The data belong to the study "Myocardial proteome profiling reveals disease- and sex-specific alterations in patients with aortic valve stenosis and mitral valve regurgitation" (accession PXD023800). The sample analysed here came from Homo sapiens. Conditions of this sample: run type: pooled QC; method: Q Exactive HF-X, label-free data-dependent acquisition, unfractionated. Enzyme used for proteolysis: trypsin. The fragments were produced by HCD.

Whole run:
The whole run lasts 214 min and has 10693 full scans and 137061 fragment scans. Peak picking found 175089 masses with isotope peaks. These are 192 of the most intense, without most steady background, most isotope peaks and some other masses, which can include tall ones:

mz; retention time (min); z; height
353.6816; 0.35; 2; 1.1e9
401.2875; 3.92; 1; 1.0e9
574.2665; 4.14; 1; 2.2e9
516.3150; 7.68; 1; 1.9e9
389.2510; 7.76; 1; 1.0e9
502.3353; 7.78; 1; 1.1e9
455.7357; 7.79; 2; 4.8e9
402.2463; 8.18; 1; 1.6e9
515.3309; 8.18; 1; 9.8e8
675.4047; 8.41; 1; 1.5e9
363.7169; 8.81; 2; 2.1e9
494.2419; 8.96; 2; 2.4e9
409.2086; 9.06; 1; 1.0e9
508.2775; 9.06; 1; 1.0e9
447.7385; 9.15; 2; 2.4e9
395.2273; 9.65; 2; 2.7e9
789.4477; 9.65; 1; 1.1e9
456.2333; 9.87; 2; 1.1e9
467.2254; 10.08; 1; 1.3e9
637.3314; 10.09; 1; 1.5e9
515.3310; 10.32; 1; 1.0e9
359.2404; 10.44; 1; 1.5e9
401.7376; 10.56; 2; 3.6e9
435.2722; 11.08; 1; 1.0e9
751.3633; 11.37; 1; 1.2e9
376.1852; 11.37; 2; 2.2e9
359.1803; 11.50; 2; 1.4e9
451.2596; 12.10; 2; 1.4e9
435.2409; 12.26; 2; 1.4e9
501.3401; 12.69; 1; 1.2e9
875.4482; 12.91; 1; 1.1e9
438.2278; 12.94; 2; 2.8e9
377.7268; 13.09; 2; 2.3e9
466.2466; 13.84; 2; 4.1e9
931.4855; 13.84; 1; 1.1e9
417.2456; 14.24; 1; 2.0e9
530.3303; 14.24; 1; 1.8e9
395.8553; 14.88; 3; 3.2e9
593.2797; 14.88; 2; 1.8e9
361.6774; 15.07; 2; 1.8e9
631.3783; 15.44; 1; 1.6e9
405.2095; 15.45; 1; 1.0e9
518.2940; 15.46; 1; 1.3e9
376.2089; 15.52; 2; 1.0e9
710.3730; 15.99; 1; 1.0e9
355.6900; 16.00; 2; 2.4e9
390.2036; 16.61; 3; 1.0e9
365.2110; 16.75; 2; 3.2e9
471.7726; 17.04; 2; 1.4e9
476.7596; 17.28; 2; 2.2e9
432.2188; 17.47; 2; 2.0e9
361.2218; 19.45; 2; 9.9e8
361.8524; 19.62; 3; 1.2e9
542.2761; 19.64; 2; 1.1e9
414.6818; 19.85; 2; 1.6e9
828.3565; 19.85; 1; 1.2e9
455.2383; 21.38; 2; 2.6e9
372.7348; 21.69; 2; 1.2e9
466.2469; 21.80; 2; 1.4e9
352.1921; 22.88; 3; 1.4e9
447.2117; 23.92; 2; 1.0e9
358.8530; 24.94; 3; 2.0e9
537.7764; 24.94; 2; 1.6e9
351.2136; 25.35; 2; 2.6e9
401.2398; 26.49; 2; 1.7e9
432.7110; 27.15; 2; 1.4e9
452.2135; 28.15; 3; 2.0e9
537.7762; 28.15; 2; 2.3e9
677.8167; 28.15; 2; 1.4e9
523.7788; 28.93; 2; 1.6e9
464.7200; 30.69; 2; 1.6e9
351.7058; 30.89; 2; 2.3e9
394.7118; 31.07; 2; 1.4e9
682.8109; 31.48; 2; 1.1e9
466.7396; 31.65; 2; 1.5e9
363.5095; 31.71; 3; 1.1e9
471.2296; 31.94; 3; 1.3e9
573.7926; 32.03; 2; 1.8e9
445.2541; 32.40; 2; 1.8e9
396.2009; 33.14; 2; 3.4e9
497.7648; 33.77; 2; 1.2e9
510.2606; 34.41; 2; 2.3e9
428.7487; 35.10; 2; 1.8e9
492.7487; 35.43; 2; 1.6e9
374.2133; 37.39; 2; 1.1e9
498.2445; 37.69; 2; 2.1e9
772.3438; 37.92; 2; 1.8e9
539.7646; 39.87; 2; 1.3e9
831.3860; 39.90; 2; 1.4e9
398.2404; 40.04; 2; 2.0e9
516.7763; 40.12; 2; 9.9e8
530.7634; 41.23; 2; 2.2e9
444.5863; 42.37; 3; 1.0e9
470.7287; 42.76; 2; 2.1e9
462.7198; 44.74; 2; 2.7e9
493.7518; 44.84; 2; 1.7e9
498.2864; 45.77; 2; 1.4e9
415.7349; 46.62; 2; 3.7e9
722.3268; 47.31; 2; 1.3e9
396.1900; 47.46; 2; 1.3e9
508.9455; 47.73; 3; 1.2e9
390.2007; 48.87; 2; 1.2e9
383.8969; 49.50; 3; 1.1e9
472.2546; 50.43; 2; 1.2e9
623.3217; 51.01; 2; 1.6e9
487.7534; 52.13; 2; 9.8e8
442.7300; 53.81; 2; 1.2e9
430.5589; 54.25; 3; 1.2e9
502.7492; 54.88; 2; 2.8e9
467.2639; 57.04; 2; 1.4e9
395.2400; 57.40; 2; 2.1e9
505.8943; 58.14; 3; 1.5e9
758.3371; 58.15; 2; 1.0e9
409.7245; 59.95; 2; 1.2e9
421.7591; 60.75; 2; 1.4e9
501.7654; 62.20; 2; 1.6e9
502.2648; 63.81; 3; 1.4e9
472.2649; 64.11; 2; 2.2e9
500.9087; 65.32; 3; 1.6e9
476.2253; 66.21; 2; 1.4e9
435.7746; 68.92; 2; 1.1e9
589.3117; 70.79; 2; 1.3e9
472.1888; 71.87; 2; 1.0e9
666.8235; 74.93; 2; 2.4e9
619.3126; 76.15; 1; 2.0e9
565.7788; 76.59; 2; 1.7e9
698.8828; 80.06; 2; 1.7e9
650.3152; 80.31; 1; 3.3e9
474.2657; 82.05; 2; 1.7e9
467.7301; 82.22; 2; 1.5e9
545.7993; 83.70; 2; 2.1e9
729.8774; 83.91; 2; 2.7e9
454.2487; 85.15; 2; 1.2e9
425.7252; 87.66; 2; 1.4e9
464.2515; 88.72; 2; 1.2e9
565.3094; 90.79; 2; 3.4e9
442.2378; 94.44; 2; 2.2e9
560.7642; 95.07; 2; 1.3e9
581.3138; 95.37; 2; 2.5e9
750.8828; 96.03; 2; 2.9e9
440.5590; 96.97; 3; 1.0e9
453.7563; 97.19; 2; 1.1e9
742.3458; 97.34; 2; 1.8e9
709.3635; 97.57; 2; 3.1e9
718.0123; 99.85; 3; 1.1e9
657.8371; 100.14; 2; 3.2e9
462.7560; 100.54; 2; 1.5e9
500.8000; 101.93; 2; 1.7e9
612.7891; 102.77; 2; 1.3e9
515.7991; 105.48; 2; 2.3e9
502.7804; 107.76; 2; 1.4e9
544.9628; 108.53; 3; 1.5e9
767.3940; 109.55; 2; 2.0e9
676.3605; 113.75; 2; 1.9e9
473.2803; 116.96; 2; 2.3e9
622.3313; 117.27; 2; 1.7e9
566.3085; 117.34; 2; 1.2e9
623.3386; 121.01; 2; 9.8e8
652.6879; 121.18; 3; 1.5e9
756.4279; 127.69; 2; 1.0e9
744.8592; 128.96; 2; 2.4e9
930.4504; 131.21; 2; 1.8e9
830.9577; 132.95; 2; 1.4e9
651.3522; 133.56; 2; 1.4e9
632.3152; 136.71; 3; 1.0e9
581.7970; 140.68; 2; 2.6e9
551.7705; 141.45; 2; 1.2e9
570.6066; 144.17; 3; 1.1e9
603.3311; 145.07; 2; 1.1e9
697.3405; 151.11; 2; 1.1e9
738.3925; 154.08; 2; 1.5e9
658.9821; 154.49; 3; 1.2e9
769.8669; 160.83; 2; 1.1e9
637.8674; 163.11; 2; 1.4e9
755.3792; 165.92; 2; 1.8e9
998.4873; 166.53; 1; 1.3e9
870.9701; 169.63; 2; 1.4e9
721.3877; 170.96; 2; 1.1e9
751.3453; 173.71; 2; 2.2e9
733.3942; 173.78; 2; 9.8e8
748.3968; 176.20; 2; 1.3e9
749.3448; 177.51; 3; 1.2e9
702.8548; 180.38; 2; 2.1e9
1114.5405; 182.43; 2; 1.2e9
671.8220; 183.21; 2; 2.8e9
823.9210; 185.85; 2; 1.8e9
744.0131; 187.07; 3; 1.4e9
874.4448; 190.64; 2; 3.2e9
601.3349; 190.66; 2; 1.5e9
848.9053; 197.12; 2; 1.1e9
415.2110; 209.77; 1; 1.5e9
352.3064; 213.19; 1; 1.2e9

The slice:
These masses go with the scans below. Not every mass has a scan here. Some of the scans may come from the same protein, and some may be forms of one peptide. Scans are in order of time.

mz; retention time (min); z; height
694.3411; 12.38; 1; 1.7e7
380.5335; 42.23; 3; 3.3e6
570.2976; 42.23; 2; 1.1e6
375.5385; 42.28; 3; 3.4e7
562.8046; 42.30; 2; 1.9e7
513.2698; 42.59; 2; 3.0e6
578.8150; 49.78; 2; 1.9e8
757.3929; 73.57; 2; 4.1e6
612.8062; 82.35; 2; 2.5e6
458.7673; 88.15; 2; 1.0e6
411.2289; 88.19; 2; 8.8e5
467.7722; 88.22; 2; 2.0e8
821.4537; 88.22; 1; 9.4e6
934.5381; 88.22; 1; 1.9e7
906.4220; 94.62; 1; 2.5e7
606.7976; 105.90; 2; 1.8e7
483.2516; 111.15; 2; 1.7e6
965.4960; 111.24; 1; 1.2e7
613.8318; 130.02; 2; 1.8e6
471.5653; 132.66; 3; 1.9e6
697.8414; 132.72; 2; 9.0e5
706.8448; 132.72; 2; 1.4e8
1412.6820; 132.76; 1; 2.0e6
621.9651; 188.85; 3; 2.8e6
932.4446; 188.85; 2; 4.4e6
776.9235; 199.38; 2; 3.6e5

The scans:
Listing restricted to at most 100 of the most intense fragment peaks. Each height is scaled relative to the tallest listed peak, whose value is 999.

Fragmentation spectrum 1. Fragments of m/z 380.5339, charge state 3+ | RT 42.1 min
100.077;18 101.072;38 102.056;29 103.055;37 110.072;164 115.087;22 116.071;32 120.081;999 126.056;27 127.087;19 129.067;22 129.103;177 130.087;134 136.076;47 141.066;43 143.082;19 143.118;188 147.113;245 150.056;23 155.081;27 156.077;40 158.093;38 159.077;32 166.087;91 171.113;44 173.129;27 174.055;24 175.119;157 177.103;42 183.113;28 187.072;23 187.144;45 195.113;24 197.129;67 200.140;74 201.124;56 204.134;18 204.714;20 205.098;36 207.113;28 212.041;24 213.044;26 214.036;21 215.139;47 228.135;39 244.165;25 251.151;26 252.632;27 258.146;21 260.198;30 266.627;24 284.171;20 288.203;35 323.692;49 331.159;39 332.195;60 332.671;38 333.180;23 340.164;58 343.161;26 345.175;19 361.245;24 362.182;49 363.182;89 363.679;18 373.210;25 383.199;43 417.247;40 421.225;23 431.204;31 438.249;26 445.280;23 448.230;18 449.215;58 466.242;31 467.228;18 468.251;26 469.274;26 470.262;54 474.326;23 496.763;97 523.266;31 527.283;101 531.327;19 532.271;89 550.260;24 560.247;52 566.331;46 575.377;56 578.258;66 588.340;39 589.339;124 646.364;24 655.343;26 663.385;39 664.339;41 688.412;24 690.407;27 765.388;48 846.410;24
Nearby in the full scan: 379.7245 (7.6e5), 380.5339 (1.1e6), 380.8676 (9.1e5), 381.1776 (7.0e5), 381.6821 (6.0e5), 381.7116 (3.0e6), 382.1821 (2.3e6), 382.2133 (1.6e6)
Likeliest peptide: FGGITHGPPEK
Confidence: 0.99
Protein: Very long-chain specific acyl-CoA dehydrogenase, mitochondrial (ACADVL, P49748)
Fragment matches:
| m/z | ion |
|---|---|
| 120.08 | imm F |
| 147.11 | y1 |
| 129.10 | y1-H2O |
| 110.07 | imm H |
| 130.09 | y1-NH3 |
| 527.28 | y5 |
| 496.76 | y10++ |
| 470.26 | y4 |
| 765.39 | y7 |
| 383.20 | y7++ |
| 177.10 | a2 |
| 664.34 | y6 |
| 228.14 | internal GGI |
| 332.67 | y6++ |
| 205.10 | b2 |
| 102.06 | imm E |
| 468.25 | y9++ |
| 373.21 | y3 |
| 258.15 | y2-H2O |

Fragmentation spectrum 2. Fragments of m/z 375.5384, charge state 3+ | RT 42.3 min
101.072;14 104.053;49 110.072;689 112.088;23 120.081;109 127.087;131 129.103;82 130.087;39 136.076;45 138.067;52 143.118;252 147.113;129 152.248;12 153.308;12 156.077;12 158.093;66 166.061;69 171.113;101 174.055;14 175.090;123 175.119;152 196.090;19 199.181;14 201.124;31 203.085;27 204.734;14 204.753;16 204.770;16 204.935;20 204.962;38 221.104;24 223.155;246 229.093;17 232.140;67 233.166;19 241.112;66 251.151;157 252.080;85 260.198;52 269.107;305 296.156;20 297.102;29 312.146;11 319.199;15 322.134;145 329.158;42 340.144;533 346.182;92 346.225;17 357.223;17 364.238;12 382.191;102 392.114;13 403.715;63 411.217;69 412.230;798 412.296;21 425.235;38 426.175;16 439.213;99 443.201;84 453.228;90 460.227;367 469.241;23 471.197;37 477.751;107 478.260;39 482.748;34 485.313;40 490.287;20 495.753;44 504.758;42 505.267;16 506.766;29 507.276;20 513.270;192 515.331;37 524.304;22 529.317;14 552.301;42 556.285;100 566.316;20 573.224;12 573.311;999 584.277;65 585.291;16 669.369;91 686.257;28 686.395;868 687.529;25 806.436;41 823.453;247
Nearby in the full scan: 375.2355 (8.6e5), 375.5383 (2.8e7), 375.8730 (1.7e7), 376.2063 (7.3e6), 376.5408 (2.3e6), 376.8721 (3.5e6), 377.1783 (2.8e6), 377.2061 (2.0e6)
Likeliest peptide: VAMHILNNGR
Confidence: 0.99
Protein: Very long-chain specific acyl-CoA dehydrogenase, mitochondrial (ACADVL, P49748)
Fragment matches:
| m/z | ion |
|---|---|
| 573.31 | y5 |
| 686.40 | y6 |
| 412.23 | y7++ |
| 110.07 | imm H |
| 340.14 | internal AMH |
| 460.23 | y4 |
| 269.11 | internal MH |
| 143.12 | a2 |
| 823.45 | y7 |
| 223.16 | internal HI-CO |
| 513.27 | y9++ |
| 251.15 | internal HI |
| 175.12 | y1 |
| 175.09 | internal AM-CO |
| 477.75 | y8++ |
| 382.19 | internal MHI |
| 171.11 | b2 |
| 556.29 | y5-NH3 |
| 439.21 | b4 |
| 346.18 | y3 |
| 669.37 | y6-NH3 |
| 453.23 | internal AMHI |
| 443.20 | y4-NH3 |
| 411.22 | a4 |
| 232.14 | y2 |
| 158.09 | y1-NH3 |
| 241.11 | internal MH-CO |
| 403.72 | y7-NH3++ |
| 104.05 | imm M |
| 329.16 | y3-NH3 |
| 552.30 | b5 |
| 504.76 | y9-NH3++ |
| 203.09 | internal AM |
| 112.09 | imm R-NH3 |
| 469.24 | y8-NH3++ |
| 524.30 | a5 |
| 229.09 | internal NN |
| 364.24 | internal HIL |

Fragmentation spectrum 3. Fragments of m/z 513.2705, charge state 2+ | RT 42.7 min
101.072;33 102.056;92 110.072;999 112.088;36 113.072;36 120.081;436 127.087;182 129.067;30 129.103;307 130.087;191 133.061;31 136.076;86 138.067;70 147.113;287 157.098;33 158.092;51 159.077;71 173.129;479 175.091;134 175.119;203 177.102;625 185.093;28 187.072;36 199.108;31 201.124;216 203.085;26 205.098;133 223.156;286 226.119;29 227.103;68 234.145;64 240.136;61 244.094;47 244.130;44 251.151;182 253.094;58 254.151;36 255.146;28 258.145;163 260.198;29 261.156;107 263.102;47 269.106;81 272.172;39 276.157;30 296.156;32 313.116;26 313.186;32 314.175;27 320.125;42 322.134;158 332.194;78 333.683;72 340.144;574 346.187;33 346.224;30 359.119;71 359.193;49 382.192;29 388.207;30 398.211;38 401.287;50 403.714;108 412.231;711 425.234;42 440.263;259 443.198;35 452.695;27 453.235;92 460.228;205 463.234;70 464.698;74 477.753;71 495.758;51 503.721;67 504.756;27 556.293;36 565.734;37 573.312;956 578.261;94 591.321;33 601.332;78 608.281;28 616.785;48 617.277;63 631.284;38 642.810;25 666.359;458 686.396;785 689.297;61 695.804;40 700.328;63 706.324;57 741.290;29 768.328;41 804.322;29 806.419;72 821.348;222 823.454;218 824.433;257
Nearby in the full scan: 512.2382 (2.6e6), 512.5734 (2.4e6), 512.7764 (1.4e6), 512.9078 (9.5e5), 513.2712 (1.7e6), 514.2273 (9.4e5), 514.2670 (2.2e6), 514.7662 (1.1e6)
Against scan 2, the neutral mass is about 99.07 Da lighter. Recurring here: scan 2's y1, y3, y4, y5, y6, y7, y7++ and y8++. Moved by the same mass: scan 2's b4 to 340.14 (b3 here).
Likeliest peptide: AMHILNNGR
Confidence: 0.99
Protein: Very long-chain specific acyl-CoA dehydrogenase, mitochondrial (ACADVL, P49748)
Fragment matches:
| m/z | ion |
|---|---|
| 110.07 | imm H |
| 573.31 | y5 |
| 686.40 | y6 |
| 412.23 | y7++ |
| 340.14 | b3 |
| 223.16 | internal HI-CO |
| 823.45 | y7 |
| 460.23 | y4 |
| 175.12 | y1 |
| 251.15 | internal HI |
| 322.13 | b3-H2O |
| 175.09 | a2 |
| 403.71 | y7-NH3++ |
| 269.11 | internal MH |
| 477.75 | y8++ |
| 158.09 | y1-NH3 |
| 112.09 | imm R-NH3 |
| 443.20 | y4-NH3 |
| 346.19 | y3 |
| 382.19 | internal MHI |
| 504.76 | precursor-NH3++ |
| 203.09 | b2 |

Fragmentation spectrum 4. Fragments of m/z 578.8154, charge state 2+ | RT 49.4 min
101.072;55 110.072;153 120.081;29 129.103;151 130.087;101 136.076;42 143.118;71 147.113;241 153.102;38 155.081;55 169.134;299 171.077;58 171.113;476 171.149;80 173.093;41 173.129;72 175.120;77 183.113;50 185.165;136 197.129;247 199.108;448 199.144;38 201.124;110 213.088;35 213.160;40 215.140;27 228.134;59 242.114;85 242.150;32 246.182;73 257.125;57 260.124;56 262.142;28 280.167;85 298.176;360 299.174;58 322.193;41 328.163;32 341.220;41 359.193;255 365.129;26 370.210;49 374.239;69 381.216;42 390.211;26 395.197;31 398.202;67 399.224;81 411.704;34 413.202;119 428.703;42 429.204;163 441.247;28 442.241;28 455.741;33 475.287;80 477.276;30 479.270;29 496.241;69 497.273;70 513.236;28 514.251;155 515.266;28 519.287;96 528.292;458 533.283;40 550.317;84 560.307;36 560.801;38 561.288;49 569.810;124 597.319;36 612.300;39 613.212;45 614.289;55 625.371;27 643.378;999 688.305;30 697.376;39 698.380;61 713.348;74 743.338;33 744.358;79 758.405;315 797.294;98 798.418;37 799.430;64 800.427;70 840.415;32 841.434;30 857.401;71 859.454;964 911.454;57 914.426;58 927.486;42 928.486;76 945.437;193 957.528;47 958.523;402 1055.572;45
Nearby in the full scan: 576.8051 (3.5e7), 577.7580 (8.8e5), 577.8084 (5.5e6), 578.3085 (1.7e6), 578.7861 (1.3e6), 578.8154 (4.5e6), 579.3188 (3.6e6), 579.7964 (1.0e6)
Likeliest peptide: TPVTDPATGAVK
Confidence: 0.99
Protein: Very long-chain specific acyl-CoA dehydrogenase, mitochondrial (ACADVL, P49748)
Fragment matches:
| m/z | ion |
|---|---|
| 643.38 | y7 |
| 859.45 | y9 |
| 171.11 | a2 |
| 528.29 | y11++ |
| 199.11 | b2 |
| 958.52 | y10 |
| 298.18 | b3 |
| 758.41 | y8 |
| 169.13 | internal PV-CO |
| 197.13 | internal PV |
| 147.11 | y1 |
| 514.25 | b5 |
| 129.10 | y1-H2O |
| 569.81 | precursor-H2O++ |
| 413.20 | internal PVTD |
| 201.12 | internal VT |
| 130.09 | y1-NH3 |
| 519.29 | y11-H2O++ |
| 280.17 | b3-H2O |
| 399.22 | b4 |
| 475.29 | y5 |
| 246.18 | y2 |
| 173.13 | internal VT-CO |
| 497.27 | internal PATGAV |
| 496.24 | b5-H2O |
| 374.24 | y4 |
| 398.20 | internal PATGA |
| 228.13 | internal GAV |
| 911.45 | b10 |
| 155.08 | internal AT-H2O |
| 183.11 | internal VT-H2O |
| 1055.57 | y11 |
| 381.22 | b4-H2O |
| 173.09 | internal AT |
| 322.19 | y7++ |
| 213.09 | internal DP |
| 840.42 | b9 |
| 625.37 | y7-H2O |

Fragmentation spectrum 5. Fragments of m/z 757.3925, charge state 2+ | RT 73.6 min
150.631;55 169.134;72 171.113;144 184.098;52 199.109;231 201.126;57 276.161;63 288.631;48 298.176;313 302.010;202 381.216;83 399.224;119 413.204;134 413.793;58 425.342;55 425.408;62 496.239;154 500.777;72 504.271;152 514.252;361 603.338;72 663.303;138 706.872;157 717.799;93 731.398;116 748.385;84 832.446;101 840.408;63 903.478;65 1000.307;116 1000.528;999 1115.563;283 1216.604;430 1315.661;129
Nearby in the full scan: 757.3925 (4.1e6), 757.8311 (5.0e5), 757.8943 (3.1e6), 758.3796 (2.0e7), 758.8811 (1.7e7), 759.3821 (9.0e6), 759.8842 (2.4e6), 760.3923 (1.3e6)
Relative to scan 4, the neutral mass is about 357.15 Da heavier. The peaks in common include that scan's b2, b3, b4, b5 and b9. Shifted by that mass: that scan's y1 to 504.27 (y3 here), y2 to 603.34 (y4 here), y4 to 731.40 (y6 here), y5 to 832.45 (y7 here), y7 to 1000.53 (y9 here).
Likeliest peptide: TPVTDPATGAVK(+100.02)EK
Confidence: 0.90
Protein: Very long-chain specific acyl-CoA dehydrogenase, mitochondrial (ACADVL, P49748)
Fragment matches:
| m/z | ion |
|---|---|
| 1000.53 | y9 |
| 1216.60 | y11 |
| 514.25 | b5 |
| 298.18 | b3 |
| 1115.56 | y10 |
| 199.11 | b2 |
| 706.87 | y13++ |
| 496.24 | b5-H2O |
| 504.27 | y3 |
| 171.11 | a2 |
| 413.20 | internal PVTD |
| 1315.66 | y12 |
| 399.22 | b4 |
| 731.40 | y6 |
| 832.45 | y7 |
| 748.39 | precursor-H2O++ |
| 381.22 | b4-H2O |
| 603.34 | y4 |
| 500.78 | y9++ |
| 903.48 | y8 |
| 840.41 | b9 |
| 201.13 | internal VT |

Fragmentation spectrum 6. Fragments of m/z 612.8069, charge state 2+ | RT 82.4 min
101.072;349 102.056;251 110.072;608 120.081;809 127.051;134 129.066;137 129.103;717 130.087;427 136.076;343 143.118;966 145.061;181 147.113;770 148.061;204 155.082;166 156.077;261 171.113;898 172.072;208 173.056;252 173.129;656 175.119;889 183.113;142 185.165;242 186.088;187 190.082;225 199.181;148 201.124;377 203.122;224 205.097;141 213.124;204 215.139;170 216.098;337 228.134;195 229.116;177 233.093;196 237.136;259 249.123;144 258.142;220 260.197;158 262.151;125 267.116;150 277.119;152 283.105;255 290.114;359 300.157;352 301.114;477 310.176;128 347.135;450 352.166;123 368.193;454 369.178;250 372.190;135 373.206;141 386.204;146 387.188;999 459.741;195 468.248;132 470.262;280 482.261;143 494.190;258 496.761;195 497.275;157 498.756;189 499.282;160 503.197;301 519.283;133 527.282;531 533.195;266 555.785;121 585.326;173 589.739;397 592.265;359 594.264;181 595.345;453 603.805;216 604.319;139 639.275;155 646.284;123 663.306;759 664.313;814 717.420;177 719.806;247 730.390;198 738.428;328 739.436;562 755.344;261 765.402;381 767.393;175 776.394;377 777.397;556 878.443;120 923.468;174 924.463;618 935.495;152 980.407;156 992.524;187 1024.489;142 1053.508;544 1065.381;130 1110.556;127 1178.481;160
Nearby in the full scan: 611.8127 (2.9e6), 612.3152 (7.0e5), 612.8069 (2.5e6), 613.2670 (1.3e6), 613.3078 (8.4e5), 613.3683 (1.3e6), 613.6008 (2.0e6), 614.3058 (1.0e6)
Compared with scan 1, this peptide measures about 85.02 Da heavier. Shared peaks include scan 1's y1, y3, y4, y5, y7, y9++ and y10++. Shifted by that mass: that scan's b2 to 290.11 (b3 here).
Likeliest peptide: (+27.99)-GFGGITHGPPEK
Confidence: 0.90
Protein: Very long-chain specific acyl-CoA dehydrogenase, mitochondrial (ACADVL, P49748)
Fragment matches:
| m/z | ion |
|---|---|
| 120.08 | imm F |
| 147.11 | y1 |
| 129.10 | y1-H2O |
| 110.07 | imm H |
| 527.28 | y5 |
| 347.14 | b4 |
| 130.09 | y1-NH3 |
| 765.40 | y7 |
| 290.11 | b3 |
| 470.26 | y4 |
| 755.34 | b8 |
| 102.06 | imm E |
| 369.18 | b8-H2O++ |
| 258.14 | y2-H2O |
| 603.81 | precursor-H2O++ |
| 233.09 | b2 |
| 228.13 | internal GGI |
| 459.74 | y9-NH3++ |
| 496.76 | y10++ |
| 992.52 | y10 |
| 935.50 | y9 |
| 373.21 | y3 |
| 205.10 | a2 |
| 468.25 | y9++ |

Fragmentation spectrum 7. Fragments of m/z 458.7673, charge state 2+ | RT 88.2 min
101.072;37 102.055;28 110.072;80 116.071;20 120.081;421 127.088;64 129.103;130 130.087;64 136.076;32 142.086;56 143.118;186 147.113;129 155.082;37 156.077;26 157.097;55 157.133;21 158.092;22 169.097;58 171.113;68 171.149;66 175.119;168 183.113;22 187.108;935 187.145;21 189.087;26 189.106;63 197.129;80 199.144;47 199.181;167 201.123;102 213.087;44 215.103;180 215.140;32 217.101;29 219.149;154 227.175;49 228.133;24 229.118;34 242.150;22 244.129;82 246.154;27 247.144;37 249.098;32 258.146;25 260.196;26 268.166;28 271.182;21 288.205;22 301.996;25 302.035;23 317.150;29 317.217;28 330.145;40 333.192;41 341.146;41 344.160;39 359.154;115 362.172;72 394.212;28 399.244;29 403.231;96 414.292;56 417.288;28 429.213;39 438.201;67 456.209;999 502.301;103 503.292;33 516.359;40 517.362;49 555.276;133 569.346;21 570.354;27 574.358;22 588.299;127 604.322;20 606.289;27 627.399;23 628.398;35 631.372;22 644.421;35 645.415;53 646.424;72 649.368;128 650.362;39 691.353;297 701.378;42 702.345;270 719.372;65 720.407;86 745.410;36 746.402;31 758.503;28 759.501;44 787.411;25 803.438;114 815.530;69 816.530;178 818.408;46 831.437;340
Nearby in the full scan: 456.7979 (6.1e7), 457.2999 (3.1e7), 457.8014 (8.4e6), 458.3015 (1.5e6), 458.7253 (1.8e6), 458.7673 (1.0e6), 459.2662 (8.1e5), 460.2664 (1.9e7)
Likeliest peptide: IT(-18.01)AFVVER
Confidence: 0.40
Protein: Very long-chain specific acyl-CoA dehydrogenase, mitochondrial (ACADVL, P49748), if the peptide is right
Fragment matches:
| m/z | ion |
|---|---|
| 120.08 | imm F |
| 175.12 | y1 |
| 649.37 | y5 |
| 803.44 | y7 |
| 502.30 | y4 |
| 403.23 | y3 |
| 720.41 | y6 |
| 197.13 | b2 |
| 268.17 | b3 |
| 102.06 | imm E |
| 158.09 | y1-NH3 |

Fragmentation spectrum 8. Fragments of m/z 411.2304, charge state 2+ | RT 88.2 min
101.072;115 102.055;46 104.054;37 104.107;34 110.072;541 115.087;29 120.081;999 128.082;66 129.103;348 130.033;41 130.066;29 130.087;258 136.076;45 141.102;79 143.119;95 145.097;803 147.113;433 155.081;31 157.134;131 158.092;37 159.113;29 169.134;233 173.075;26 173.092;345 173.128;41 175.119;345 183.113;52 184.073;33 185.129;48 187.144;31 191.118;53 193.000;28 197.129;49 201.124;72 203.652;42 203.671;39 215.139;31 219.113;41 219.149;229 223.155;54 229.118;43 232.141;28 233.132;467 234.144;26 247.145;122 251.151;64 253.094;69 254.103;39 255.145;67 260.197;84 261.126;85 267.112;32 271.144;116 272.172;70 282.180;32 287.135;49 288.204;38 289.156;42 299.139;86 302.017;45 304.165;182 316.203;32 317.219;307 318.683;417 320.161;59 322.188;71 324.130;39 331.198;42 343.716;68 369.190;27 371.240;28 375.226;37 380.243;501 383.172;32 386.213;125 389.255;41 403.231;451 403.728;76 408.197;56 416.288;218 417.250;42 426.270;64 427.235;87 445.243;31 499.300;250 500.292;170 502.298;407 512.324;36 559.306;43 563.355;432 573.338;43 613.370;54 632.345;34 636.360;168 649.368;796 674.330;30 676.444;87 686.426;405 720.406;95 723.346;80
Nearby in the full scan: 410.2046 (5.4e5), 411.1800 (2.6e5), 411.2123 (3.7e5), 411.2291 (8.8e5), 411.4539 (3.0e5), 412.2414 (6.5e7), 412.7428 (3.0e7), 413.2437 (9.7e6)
Likeliest peptide: TAFVVER
Confidence: 0.99
Protein: Very long-chain specific acyl-CoA dehydrogenase, mitochondrial (ACADVL, P49748)
Fragment matches:
| m/z | ion |
|---|---|
| 120.08 | imm F |
| 145.10 | a2 |
| 649.37 | y5 |
| 403.23 | y3 |
| 502.30 | y4 |
| 175.12 | y1 |
| 173.09 | b2 |
| 304.17 | y2 |
| 500.29 | b5-H2O |
| 720.41 | y6 |
| 320.16 | b3 |
| 287.14 | y2-NH3 |
| 102.06 | imm E |
| 417.25 | internal AFVV |
| 158.09 | y1-NH3 |
| 632.35 | y5-NH3 |
| 155.08 | b2-H2O |

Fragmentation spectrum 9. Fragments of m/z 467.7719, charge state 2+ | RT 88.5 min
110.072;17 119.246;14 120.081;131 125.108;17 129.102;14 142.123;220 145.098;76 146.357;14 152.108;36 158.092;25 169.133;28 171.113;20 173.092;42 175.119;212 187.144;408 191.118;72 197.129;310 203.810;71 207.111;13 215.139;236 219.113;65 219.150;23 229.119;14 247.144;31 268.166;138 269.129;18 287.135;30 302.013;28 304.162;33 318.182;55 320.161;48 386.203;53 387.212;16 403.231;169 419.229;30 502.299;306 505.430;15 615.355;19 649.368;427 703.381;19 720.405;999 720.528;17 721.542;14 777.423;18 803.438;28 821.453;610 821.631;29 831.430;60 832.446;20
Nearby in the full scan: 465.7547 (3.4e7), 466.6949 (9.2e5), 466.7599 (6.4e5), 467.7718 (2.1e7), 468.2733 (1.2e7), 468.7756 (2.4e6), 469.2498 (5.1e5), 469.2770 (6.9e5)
Against scan 8, the neutral mass is about 113.08 Da heavier. The two peak together, so the shorter may have broken off the longer in the ion source. Recurring here: that scan's y1, y2, y3, y4, y5 and y6.
Likeliest peptide: ITAFVVER
Confidence: 0.99
Protein: Very long-chain specific acyl-CoA dehydrogenase, mitochondrial (ACADVL, P49748)
Fragment matches:
| m/z | ion |
|---|---|
| 720.41 | y6 |
| 821.45 | y7 |
| 649.37 | y5 |
| 187.14 | a2 |
| 197.13 | b2-H2O |
| 502.30 | y4 |
| 215.14 | b2 |
| 175.12 | y1 |
| 403.23 | y3 |
| 268.17 | b3-H2O |
| 120.08 | imm F |
| 145.10 | internal TA-CO |
| 191.12 | internal AF-CO |
| 219.11 | internal AF |
| 318.18 | internal AFV |
| 386.20 | y3-NH3 |
| 320.16 | internal TAF |
| 173.09 | internal TA |
| 304.16 | y2 |
| 247.14 | internal FV |
| 287.14 | y2-NH3 |
| 419.23 | internal TAFV |
| 803.44 | y7-H2O |
| 158.09 | y1-NH3 |
| 219.15 | internal FV-CO |
| 703.38 | y6-NH3 |
| 229.12 | internal VE |

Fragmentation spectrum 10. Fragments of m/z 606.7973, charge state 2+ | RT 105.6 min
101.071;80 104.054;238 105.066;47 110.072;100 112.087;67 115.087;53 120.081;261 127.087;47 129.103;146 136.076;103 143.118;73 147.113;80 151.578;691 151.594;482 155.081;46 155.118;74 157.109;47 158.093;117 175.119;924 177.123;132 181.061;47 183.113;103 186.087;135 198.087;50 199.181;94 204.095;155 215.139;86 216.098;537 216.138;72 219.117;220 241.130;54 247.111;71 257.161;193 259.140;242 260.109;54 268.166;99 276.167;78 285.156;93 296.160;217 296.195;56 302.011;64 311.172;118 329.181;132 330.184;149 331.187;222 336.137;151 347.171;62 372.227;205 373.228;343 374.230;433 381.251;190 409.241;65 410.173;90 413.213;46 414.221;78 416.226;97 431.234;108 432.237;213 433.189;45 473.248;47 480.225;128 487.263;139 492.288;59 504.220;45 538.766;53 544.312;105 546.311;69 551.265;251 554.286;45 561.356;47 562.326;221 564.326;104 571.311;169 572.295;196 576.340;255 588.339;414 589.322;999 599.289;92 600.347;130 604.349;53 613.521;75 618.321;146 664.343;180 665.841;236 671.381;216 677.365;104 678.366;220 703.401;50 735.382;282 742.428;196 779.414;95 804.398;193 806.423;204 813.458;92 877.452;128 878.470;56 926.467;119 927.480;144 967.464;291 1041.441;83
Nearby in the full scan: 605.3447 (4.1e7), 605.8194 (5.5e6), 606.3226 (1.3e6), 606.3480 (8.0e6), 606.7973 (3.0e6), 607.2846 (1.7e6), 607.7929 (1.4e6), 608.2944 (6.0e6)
Likeliest peptide: FGMAAALAGTM(+15.99)R
Confidence: 0.99
Protein: Very long-chain specific acyl-CoA dehydrogenase, mitochondrial (ACADVL, P49748)
Fragment matches:
| m/z | ion |
|---|---|
| 175.12 | y1 |
| 735.38 | y7 |
| 120.08 | imm F |
| 551.27 | y5 |
| 104.05 | imm M |
| 671.38 | y7-CH4SO |
| 806.42 | y8 |
| 664.34 | y6 |
| 336.14 | b3 |
| 487.26 | y5-CH4SO |
| 600.35 | y6-CH4SO |
| 480.23 | y4 |
| 877.45 | y9 |
| 158.09 | y1-NH3 |
| 416.23 | y4-CH4SO |
| 813.46 | y9-CH4SO |
| 112.09 | imm R-NH3 |
| 157.11 | y1-H2O |
Probable co-eluting peptide: M(+15.99)VYWTDVAGR, charge 2, m/z 607.29; its peaks: b2 247.11, b3 410.17, y6 618.32, y7 804.40, y8 967.46

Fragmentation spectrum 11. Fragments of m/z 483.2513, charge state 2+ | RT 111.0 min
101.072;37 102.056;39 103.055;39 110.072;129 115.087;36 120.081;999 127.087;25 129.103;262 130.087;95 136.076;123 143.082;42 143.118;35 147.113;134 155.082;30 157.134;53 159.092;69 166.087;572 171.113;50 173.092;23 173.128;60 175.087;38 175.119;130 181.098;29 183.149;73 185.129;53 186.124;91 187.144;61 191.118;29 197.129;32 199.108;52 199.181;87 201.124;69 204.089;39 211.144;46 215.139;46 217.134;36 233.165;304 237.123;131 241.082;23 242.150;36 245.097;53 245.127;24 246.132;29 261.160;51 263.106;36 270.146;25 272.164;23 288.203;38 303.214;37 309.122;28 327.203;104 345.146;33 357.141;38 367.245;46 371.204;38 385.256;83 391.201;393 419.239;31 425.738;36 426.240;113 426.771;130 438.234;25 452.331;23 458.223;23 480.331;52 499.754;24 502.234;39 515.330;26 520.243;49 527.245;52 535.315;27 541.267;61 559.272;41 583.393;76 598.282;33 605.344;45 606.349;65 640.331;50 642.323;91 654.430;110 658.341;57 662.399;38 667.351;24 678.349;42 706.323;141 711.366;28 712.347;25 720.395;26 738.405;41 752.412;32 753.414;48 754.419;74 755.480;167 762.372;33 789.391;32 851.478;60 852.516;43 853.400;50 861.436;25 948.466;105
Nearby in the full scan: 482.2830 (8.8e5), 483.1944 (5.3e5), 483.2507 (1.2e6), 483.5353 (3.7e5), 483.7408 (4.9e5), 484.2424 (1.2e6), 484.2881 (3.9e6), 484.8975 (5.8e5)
Likeliest peptide: LASGETVAAF
Confidence: 0.99
Protein: Very long-chain specific acyl-CoA dehydrogenase, mitochondrial (ACADVL, P49748)
Fragment matches:
| m/z | ion |
|---|---|
| 120.08 | imm F |
| 166.09 | y1 |
| 237.12 | y2 |
| 541.27 | b6-H2O |
| 658.34 | b7 |
| 157.13 | a2 |
| 185.13 | b2 |
| 640.33 | b7-H2O |
| 559.27 | b6 |
| 102.06 | imm E |
| 242.15 | internal VAA |
| 711.37 | b8-H2O |
| 458.22 | b5 |
| 272.16 | b3 |

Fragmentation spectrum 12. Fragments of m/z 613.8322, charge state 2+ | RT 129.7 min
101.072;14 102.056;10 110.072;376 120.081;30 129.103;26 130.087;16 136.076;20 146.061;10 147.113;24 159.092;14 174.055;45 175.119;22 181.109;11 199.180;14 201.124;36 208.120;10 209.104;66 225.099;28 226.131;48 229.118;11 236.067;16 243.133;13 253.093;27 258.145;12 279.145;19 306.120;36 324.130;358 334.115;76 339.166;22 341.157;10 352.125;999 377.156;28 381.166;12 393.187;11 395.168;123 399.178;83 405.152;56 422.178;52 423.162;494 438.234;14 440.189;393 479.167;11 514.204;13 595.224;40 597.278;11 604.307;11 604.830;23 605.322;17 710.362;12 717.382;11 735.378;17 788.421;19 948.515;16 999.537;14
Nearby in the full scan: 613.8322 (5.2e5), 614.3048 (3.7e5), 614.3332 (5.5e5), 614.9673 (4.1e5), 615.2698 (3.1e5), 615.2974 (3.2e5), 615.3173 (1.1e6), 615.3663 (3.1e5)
Likeliest peptide: (+27.99)-IHNFGLIQEK
Confidence: 0.40
Protein: Very long-chain specific acyl-CoA dehydrogenase, mitochondrial (ACADVL, P49748), if the peptide is right
Fragment matches:
| m/z | ion |
|---|---|
| 110.07 | imm H |
| 120.08 | imm F |
| 129.10 | y1-H2O |
| 147.11 | y1 |
| 604.83 | precursor-H2O++ |
| 279.15 | b2 |
| 605.32 | precursor-NH3++ |
| 948.52 | y8 |
| 130.09 | y1-NH3 |
| 101.07 | imm Q |
| 258.15 | y2-H2O |
| 710.36 | b6 |
| 597.28 | b5 |
| 393.19 | b3 |
| 102.06 | imm E |

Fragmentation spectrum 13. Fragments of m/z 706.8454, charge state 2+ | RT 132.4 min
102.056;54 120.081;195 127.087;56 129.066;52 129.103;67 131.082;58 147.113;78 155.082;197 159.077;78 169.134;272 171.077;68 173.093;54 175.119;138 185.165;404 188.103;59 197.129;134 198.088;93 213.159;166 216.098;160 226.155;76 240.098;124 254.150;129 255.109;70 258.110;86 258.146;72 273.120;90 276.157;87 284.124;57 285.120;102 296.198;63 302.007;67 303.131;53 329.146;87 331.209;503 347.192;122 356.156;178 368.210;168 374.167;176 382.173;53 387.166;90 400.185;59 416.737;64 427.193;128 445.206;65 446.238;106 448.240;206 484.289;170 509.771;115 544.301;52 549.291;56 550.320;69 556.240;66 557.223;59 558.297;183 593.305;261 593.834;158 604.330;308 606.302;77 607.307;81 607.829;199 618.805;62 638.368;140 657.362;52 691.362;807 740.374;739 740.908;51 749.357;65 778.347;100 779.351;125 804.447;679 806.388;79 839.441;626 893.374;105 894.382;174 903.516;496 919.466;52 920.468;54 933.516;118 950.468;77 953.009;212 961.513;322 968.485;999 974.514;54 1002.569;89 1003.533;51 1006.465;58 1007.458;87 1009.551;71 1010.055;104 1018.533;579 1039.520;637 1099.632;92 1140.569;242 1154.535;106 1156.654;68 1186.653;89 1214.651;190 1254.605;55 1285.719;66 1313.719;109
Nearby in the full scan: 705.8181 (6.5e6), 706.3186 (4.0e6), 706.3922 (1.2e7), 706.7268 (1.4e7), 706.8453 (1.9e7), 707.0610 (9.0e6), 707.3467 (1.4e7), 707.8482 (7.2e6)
Likeliest peptide: ASNTAEVFFDGVR
Confidence: 0.99
Protein: Very long-chain specific acyl-CoA dehydrogenase, mitochondrial (ACADVL, P49748)
Fragment matches:
| m/z | ion |
|---|---|
| 968.49 | y8 |
| 740.37 | y6 |
| 1039.52 | y9 |
| 839.44 | y7 |
| 331.21 | y3 |
| 593.31 | y5 |
| 1140.57 | y10 |
| 120.08 | imm F |
| 356.16 | b4-H2O |
| 374.17 | b4 |
| 175.12 | y1 |
| 427.19 | b5-H2O |
| 446.24 | y4 |
| 285.12 | internal SNT-H2O |
| 273.12 | b3 |
| 159.08 | b2 |
| 950.47 | y8-H2O |
| 255.11 | b3-H2O |
| 556.24 | b6-H2O |
| 445.21 | b5 |
| 618.81 | y11-H2O++ |
| 557.22 | b6-NH3 |
| 131.08 | a2 |
| 1254.61 | y11 |
| 102.06 | imm E |
| 303.13 | internal SNT |
Probable co-eluting peptide: VLDRPGPPEGPVVISGVTAEK, charge 3, m/z 706.39; its peaks: y1 147.11, b2 213.16, y2 276.16, y3 347.19, y4 448.24, b4 484.29, y6 604.33, y7 691.36, y8 804.45, y9 903.52, b9 961.51, b10 1018.53, y11 1099.63, y12 1156.65, b12 1214.65, b13 1313.72

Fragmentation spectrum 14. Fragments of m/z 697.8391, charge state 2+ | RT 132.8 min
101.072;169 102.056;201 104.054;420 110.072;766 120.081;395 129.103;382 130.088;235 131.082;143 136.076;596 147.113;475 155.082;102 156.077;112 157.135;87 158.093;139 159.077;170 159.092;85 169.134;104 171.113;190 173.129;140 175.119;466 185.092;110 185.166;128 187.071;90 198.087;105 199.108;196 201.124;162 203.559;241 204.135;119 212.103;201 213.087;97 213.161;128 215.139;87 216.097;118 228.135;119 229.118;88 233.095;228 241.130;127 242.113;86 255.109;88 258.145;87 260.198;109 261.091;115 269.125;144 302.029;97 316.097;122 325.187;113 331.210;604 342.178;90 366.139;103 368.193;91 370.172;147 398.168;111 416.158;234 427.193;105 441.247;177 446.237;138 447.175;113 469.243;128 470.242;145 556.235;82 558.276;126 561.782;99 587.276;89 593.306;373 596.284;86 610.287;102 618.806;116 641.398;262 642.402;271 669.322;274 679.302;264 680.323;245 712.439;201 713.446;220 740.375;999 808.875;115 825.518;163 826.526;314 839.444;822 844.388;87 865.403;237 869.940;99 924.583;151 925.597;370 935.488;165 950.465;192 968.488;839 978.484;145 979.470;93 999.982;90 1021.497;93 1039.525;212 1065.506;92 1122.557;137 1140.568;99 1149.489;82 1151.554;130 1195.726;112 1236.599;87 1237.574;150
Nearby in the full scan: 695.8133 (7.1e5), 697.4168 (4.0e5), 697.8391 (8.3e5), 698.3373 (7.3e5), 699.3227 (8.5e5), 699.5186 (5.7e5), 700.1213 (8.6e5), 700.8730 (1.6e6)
Relative to scan 13, this peptide measures about 18.01 Da lighter. The peaks in common include scan 13's y1, y3, y4, y5, y6, y7, y8 and y9. Shifted by that mass: that scan's b5 to 427.19, y10 to 1122.56, y11 to 1236.60.
Likeliest peptide: ASNT(-18.01)AEVFFDGVR
Confidence: 0.90
Protein: Very long-chain specific acyl-CoA dehydrogenase, mitochondrial (ACADVL, P49748)
Fragment matches:
| m/z | ion |
|---|---|
| 740.38 | y6 |
| 968.49 | y8 |
| 839.44 | y7 |
| 331.21 | y3 |
| 175.12 | y1 |
| 120.08 | imm F |
| 593.31 | y5 |
| 1039.53 | y9 |
| 102.06 | imm E |
| 159.08 | b2 |
| 269.13 | internal NT(-18.01)A |
| 131.08 | a2 |
| 158.09 | y1-NH3 |
| 446.24 | y4 |
| 1122.56 | y10 |
| 618.81 | y11++ |
| 398.17 | internal NT(-18.01)AE |
| 427.19 | b5 |
| 610.29 | y11-NH3++ |
| 561.78 | y10++ |
| 255.11 | b3-H2O |
| 1236.60 | y11 |
| 556.24 | b6 |

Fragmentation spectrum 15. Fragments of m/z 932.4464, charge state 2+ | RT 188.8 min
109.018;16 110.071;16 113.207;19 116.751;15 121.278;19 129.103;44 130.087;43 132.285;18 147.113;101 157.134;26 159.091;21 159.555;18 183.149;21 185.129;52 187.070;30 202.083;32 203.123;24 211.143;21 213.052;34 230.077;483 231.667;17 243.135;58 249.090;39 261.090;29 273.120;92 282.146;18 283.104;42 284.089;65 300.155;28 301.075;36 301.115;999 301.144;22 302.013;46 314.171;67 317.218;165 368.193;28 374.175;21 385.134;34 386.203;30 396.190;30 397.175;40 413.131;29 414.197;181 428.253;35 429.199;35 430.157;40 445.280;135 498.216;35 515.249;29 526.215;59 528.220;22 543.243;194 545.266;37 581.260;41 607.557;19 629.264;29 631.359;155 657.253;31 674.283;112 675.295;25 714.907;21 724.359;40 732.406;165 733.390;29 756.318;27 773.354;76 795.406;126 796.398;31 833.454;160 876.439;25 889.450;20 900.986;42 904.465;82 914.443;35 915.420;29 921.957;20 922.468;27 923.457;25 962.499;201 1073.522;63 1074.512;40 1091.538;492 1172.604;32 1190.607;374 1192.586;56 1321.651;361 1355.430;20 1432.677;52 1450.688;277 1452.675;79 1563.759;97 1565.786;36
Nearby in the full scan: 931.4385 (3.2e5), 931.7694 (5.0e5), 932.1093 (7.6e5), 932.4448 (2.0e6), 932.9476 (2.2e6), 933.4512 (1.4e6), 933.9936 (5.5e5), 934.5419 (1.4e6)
Likeliest peptide: NDALEMVEETTWQGLK
Confidence: 0.99
Protein: Very long-chain specific acyl-CoA dehydrogenase, mitochondrial (ACADVL, P49748)
Fragment matches:
| m/z | ion |
|---|---|
| 301.12 | b3 |
| 1091.54 | y9 |
| 230.08 | b2 |
| 1190.61 | y10 |
| 1321.65 | y11 |
| 1450.69 | y12 |
| 962.50 | y8 |
| 543.24 | b5 |
| 414.20 | b4 |
| 317.22 | y3 |
| 732.41 | y6 |
| 833.45 | y7 |
| 631.36 | y5 |
| 445.28 | y4 |
| 674.28 | b6 |
| 147.11 | y1 |
| 1563.76 | y13 |
| 273.12 | a3 |
| 773.35 | b7 |
| 314.17 | internal ALE |
| 284.09 | b3-NH3 |
| 1073.52 | y9-H2O |
| 526.22 | b5-NH3 |
| 243.14 | internal LE |
| 185.13 | internal AL |
| 1432.68 | y12-H2O |
| 129.10 | y1-H2O |
| 130.09 | y1-NH3 |
| 283.10 | b3-H2O |
| 1074.51 | y9-NH3 |
| 397.18 | b4-NH3 |
| 428.25 | y4-NH3 |
| 429.20 | internal DALE |
| 213.05 | b2-NH3 |
| 202.08 | a2 |
| 1172.60 | y10-H2O |
| 657.25 | b6-NH3 |
| 386.20 | a4 |
| 396.19 | b4-H2O |
| 187.07 | internal DA |
| 261.09 | internal EM |
| 515.25 | a5 |
| 300.16 | internal DAL |
| 756.32 | b7-NH3 |
| 157.13 | internal AL-CO |
| 159.09 | imm W |
| 374.18 | internal LEM |

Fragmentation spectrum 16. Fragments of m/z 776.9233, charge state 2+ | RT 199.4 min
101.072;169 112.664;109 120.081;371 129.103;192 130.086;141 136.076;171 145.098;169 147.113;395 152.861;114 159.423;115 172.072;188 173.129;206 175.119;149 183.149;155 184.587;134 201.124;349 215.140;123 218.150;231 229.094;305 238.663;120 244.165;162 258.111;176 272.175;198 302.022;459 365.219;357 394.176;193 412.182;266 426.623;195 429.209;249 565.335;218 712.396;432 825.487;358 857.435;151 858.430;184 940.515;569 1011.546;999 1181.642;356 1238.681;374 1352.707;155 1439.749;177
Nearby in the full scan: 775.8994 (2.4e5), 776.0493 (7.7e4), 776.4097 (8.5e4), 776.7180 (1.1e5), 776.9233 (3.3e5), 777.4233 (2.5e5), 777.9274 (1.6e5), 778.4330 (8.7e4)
Likeliest peptide: ISNGGLADIFTVFAK
Confidence: 0.99
Protein: Very long-chain specific acyl-CoA dehydrogenase, mitochondrial (ACADVL, P49748)
Fragment matches:
| m/z | ion |
|---|---|
| 1011.55 | y9 |
| 940.52 | y8 |
| 712.40 | y6 |
| 147.11 | y1 |
| 1238.68 | y12 |
| 120.08 | imm F |
| 825.49 | y7 |
| 365.22 | y3 |
| 1181.64 | y11 |
| 201.12 | b2 |
| 229.09 | internal NGG |
| 412.18 | b5-NH3 |
| 429.21 | b5 |
| 218.15 | y2 |
| 565.34 | y5 |
| 173.13 | a2 |
| 129.10 | y1-H2O |
| 172.07 | internal NG |
| 1439.75 | y14 |
| 1352.71 | y13 |
| 130.09 | y1-NH3 |

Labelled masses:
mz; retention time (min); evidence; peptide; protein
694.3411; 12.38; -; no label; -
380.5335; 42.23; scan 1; FGGITHGPPEK; ACADVL
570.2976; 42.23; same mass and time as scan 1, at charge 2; FGGITHGPPEK; ACADVL
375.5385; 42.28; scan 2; VAMHILNNGR; ACADVL
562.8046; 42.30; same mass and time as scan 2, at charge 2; VAMHILNNGR; ACADVL
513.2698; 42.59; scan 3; AMHILNNGR; ACADVL
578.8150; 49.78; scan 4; TPVTDPATGAVK; ACADVL
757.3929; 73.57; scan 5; TPVTDPATGAVK(+100.02)EK; ACADVL
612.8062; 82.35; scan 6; (+27.99)-GFGGITHGPPEK; ACADVL
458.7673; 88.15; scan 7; IT(-18.01)AFVVER (only a guess); ACADVL, if the peptide is right
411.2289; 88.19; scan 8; TAFVVER; ACADVL
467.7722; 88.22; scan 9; ITAFVVER; ACADVL
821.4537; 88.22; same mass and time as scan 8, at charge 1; TAFVVER; ACADVL
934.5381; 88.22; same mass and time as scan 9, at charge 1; ITAFVVER; ACADVL
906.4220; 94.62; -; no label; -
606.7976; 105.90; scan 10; FGMAAALAGTM(+15.99)R; ACADVL
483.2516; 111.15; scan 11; LASGETVAAF; ACADVL
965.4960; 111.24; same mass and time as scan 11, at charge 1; LASGETVAAF; ACADVL
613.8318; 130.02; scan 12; (+27.99)-IHNFGLIQEK (only a guess); ACADVL, if the peptide is right
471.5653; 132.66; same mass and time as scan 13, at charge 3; ASNTAEVFFDGVR; ACADVL
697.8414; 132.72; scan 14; ASNT(-18.01)AEVFFDGVR; ACADVL
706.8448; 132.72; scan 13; ASNTAEVFFDGVR; ACADVL
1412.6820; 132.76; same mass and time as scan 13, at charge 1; ASNTAEVFFDGVR; ACADVL
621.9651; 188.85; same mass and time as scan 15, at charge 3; NDALEMVEETTWQGLK; ACADVL
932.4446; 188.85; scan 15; NDALEMVEETTWQGLK; ACADVL
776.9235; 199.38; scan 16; ISNGGLADIFTVFAK; ACADVL

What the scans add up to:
- Scans 1, 2, 3, 4, 5, 6, 8, 9, 10, 11, 13, 14, 15 and 16: 13 peptides of Very long-chain specific acyl-CoA dehydrogenase, mitochondrial (ACADVL, P49748). These scans cover residues 122-137, 205-214, 250-298, 304-316 and 332-353 of its 655 residues. Scans 7 and 12 may belong here too.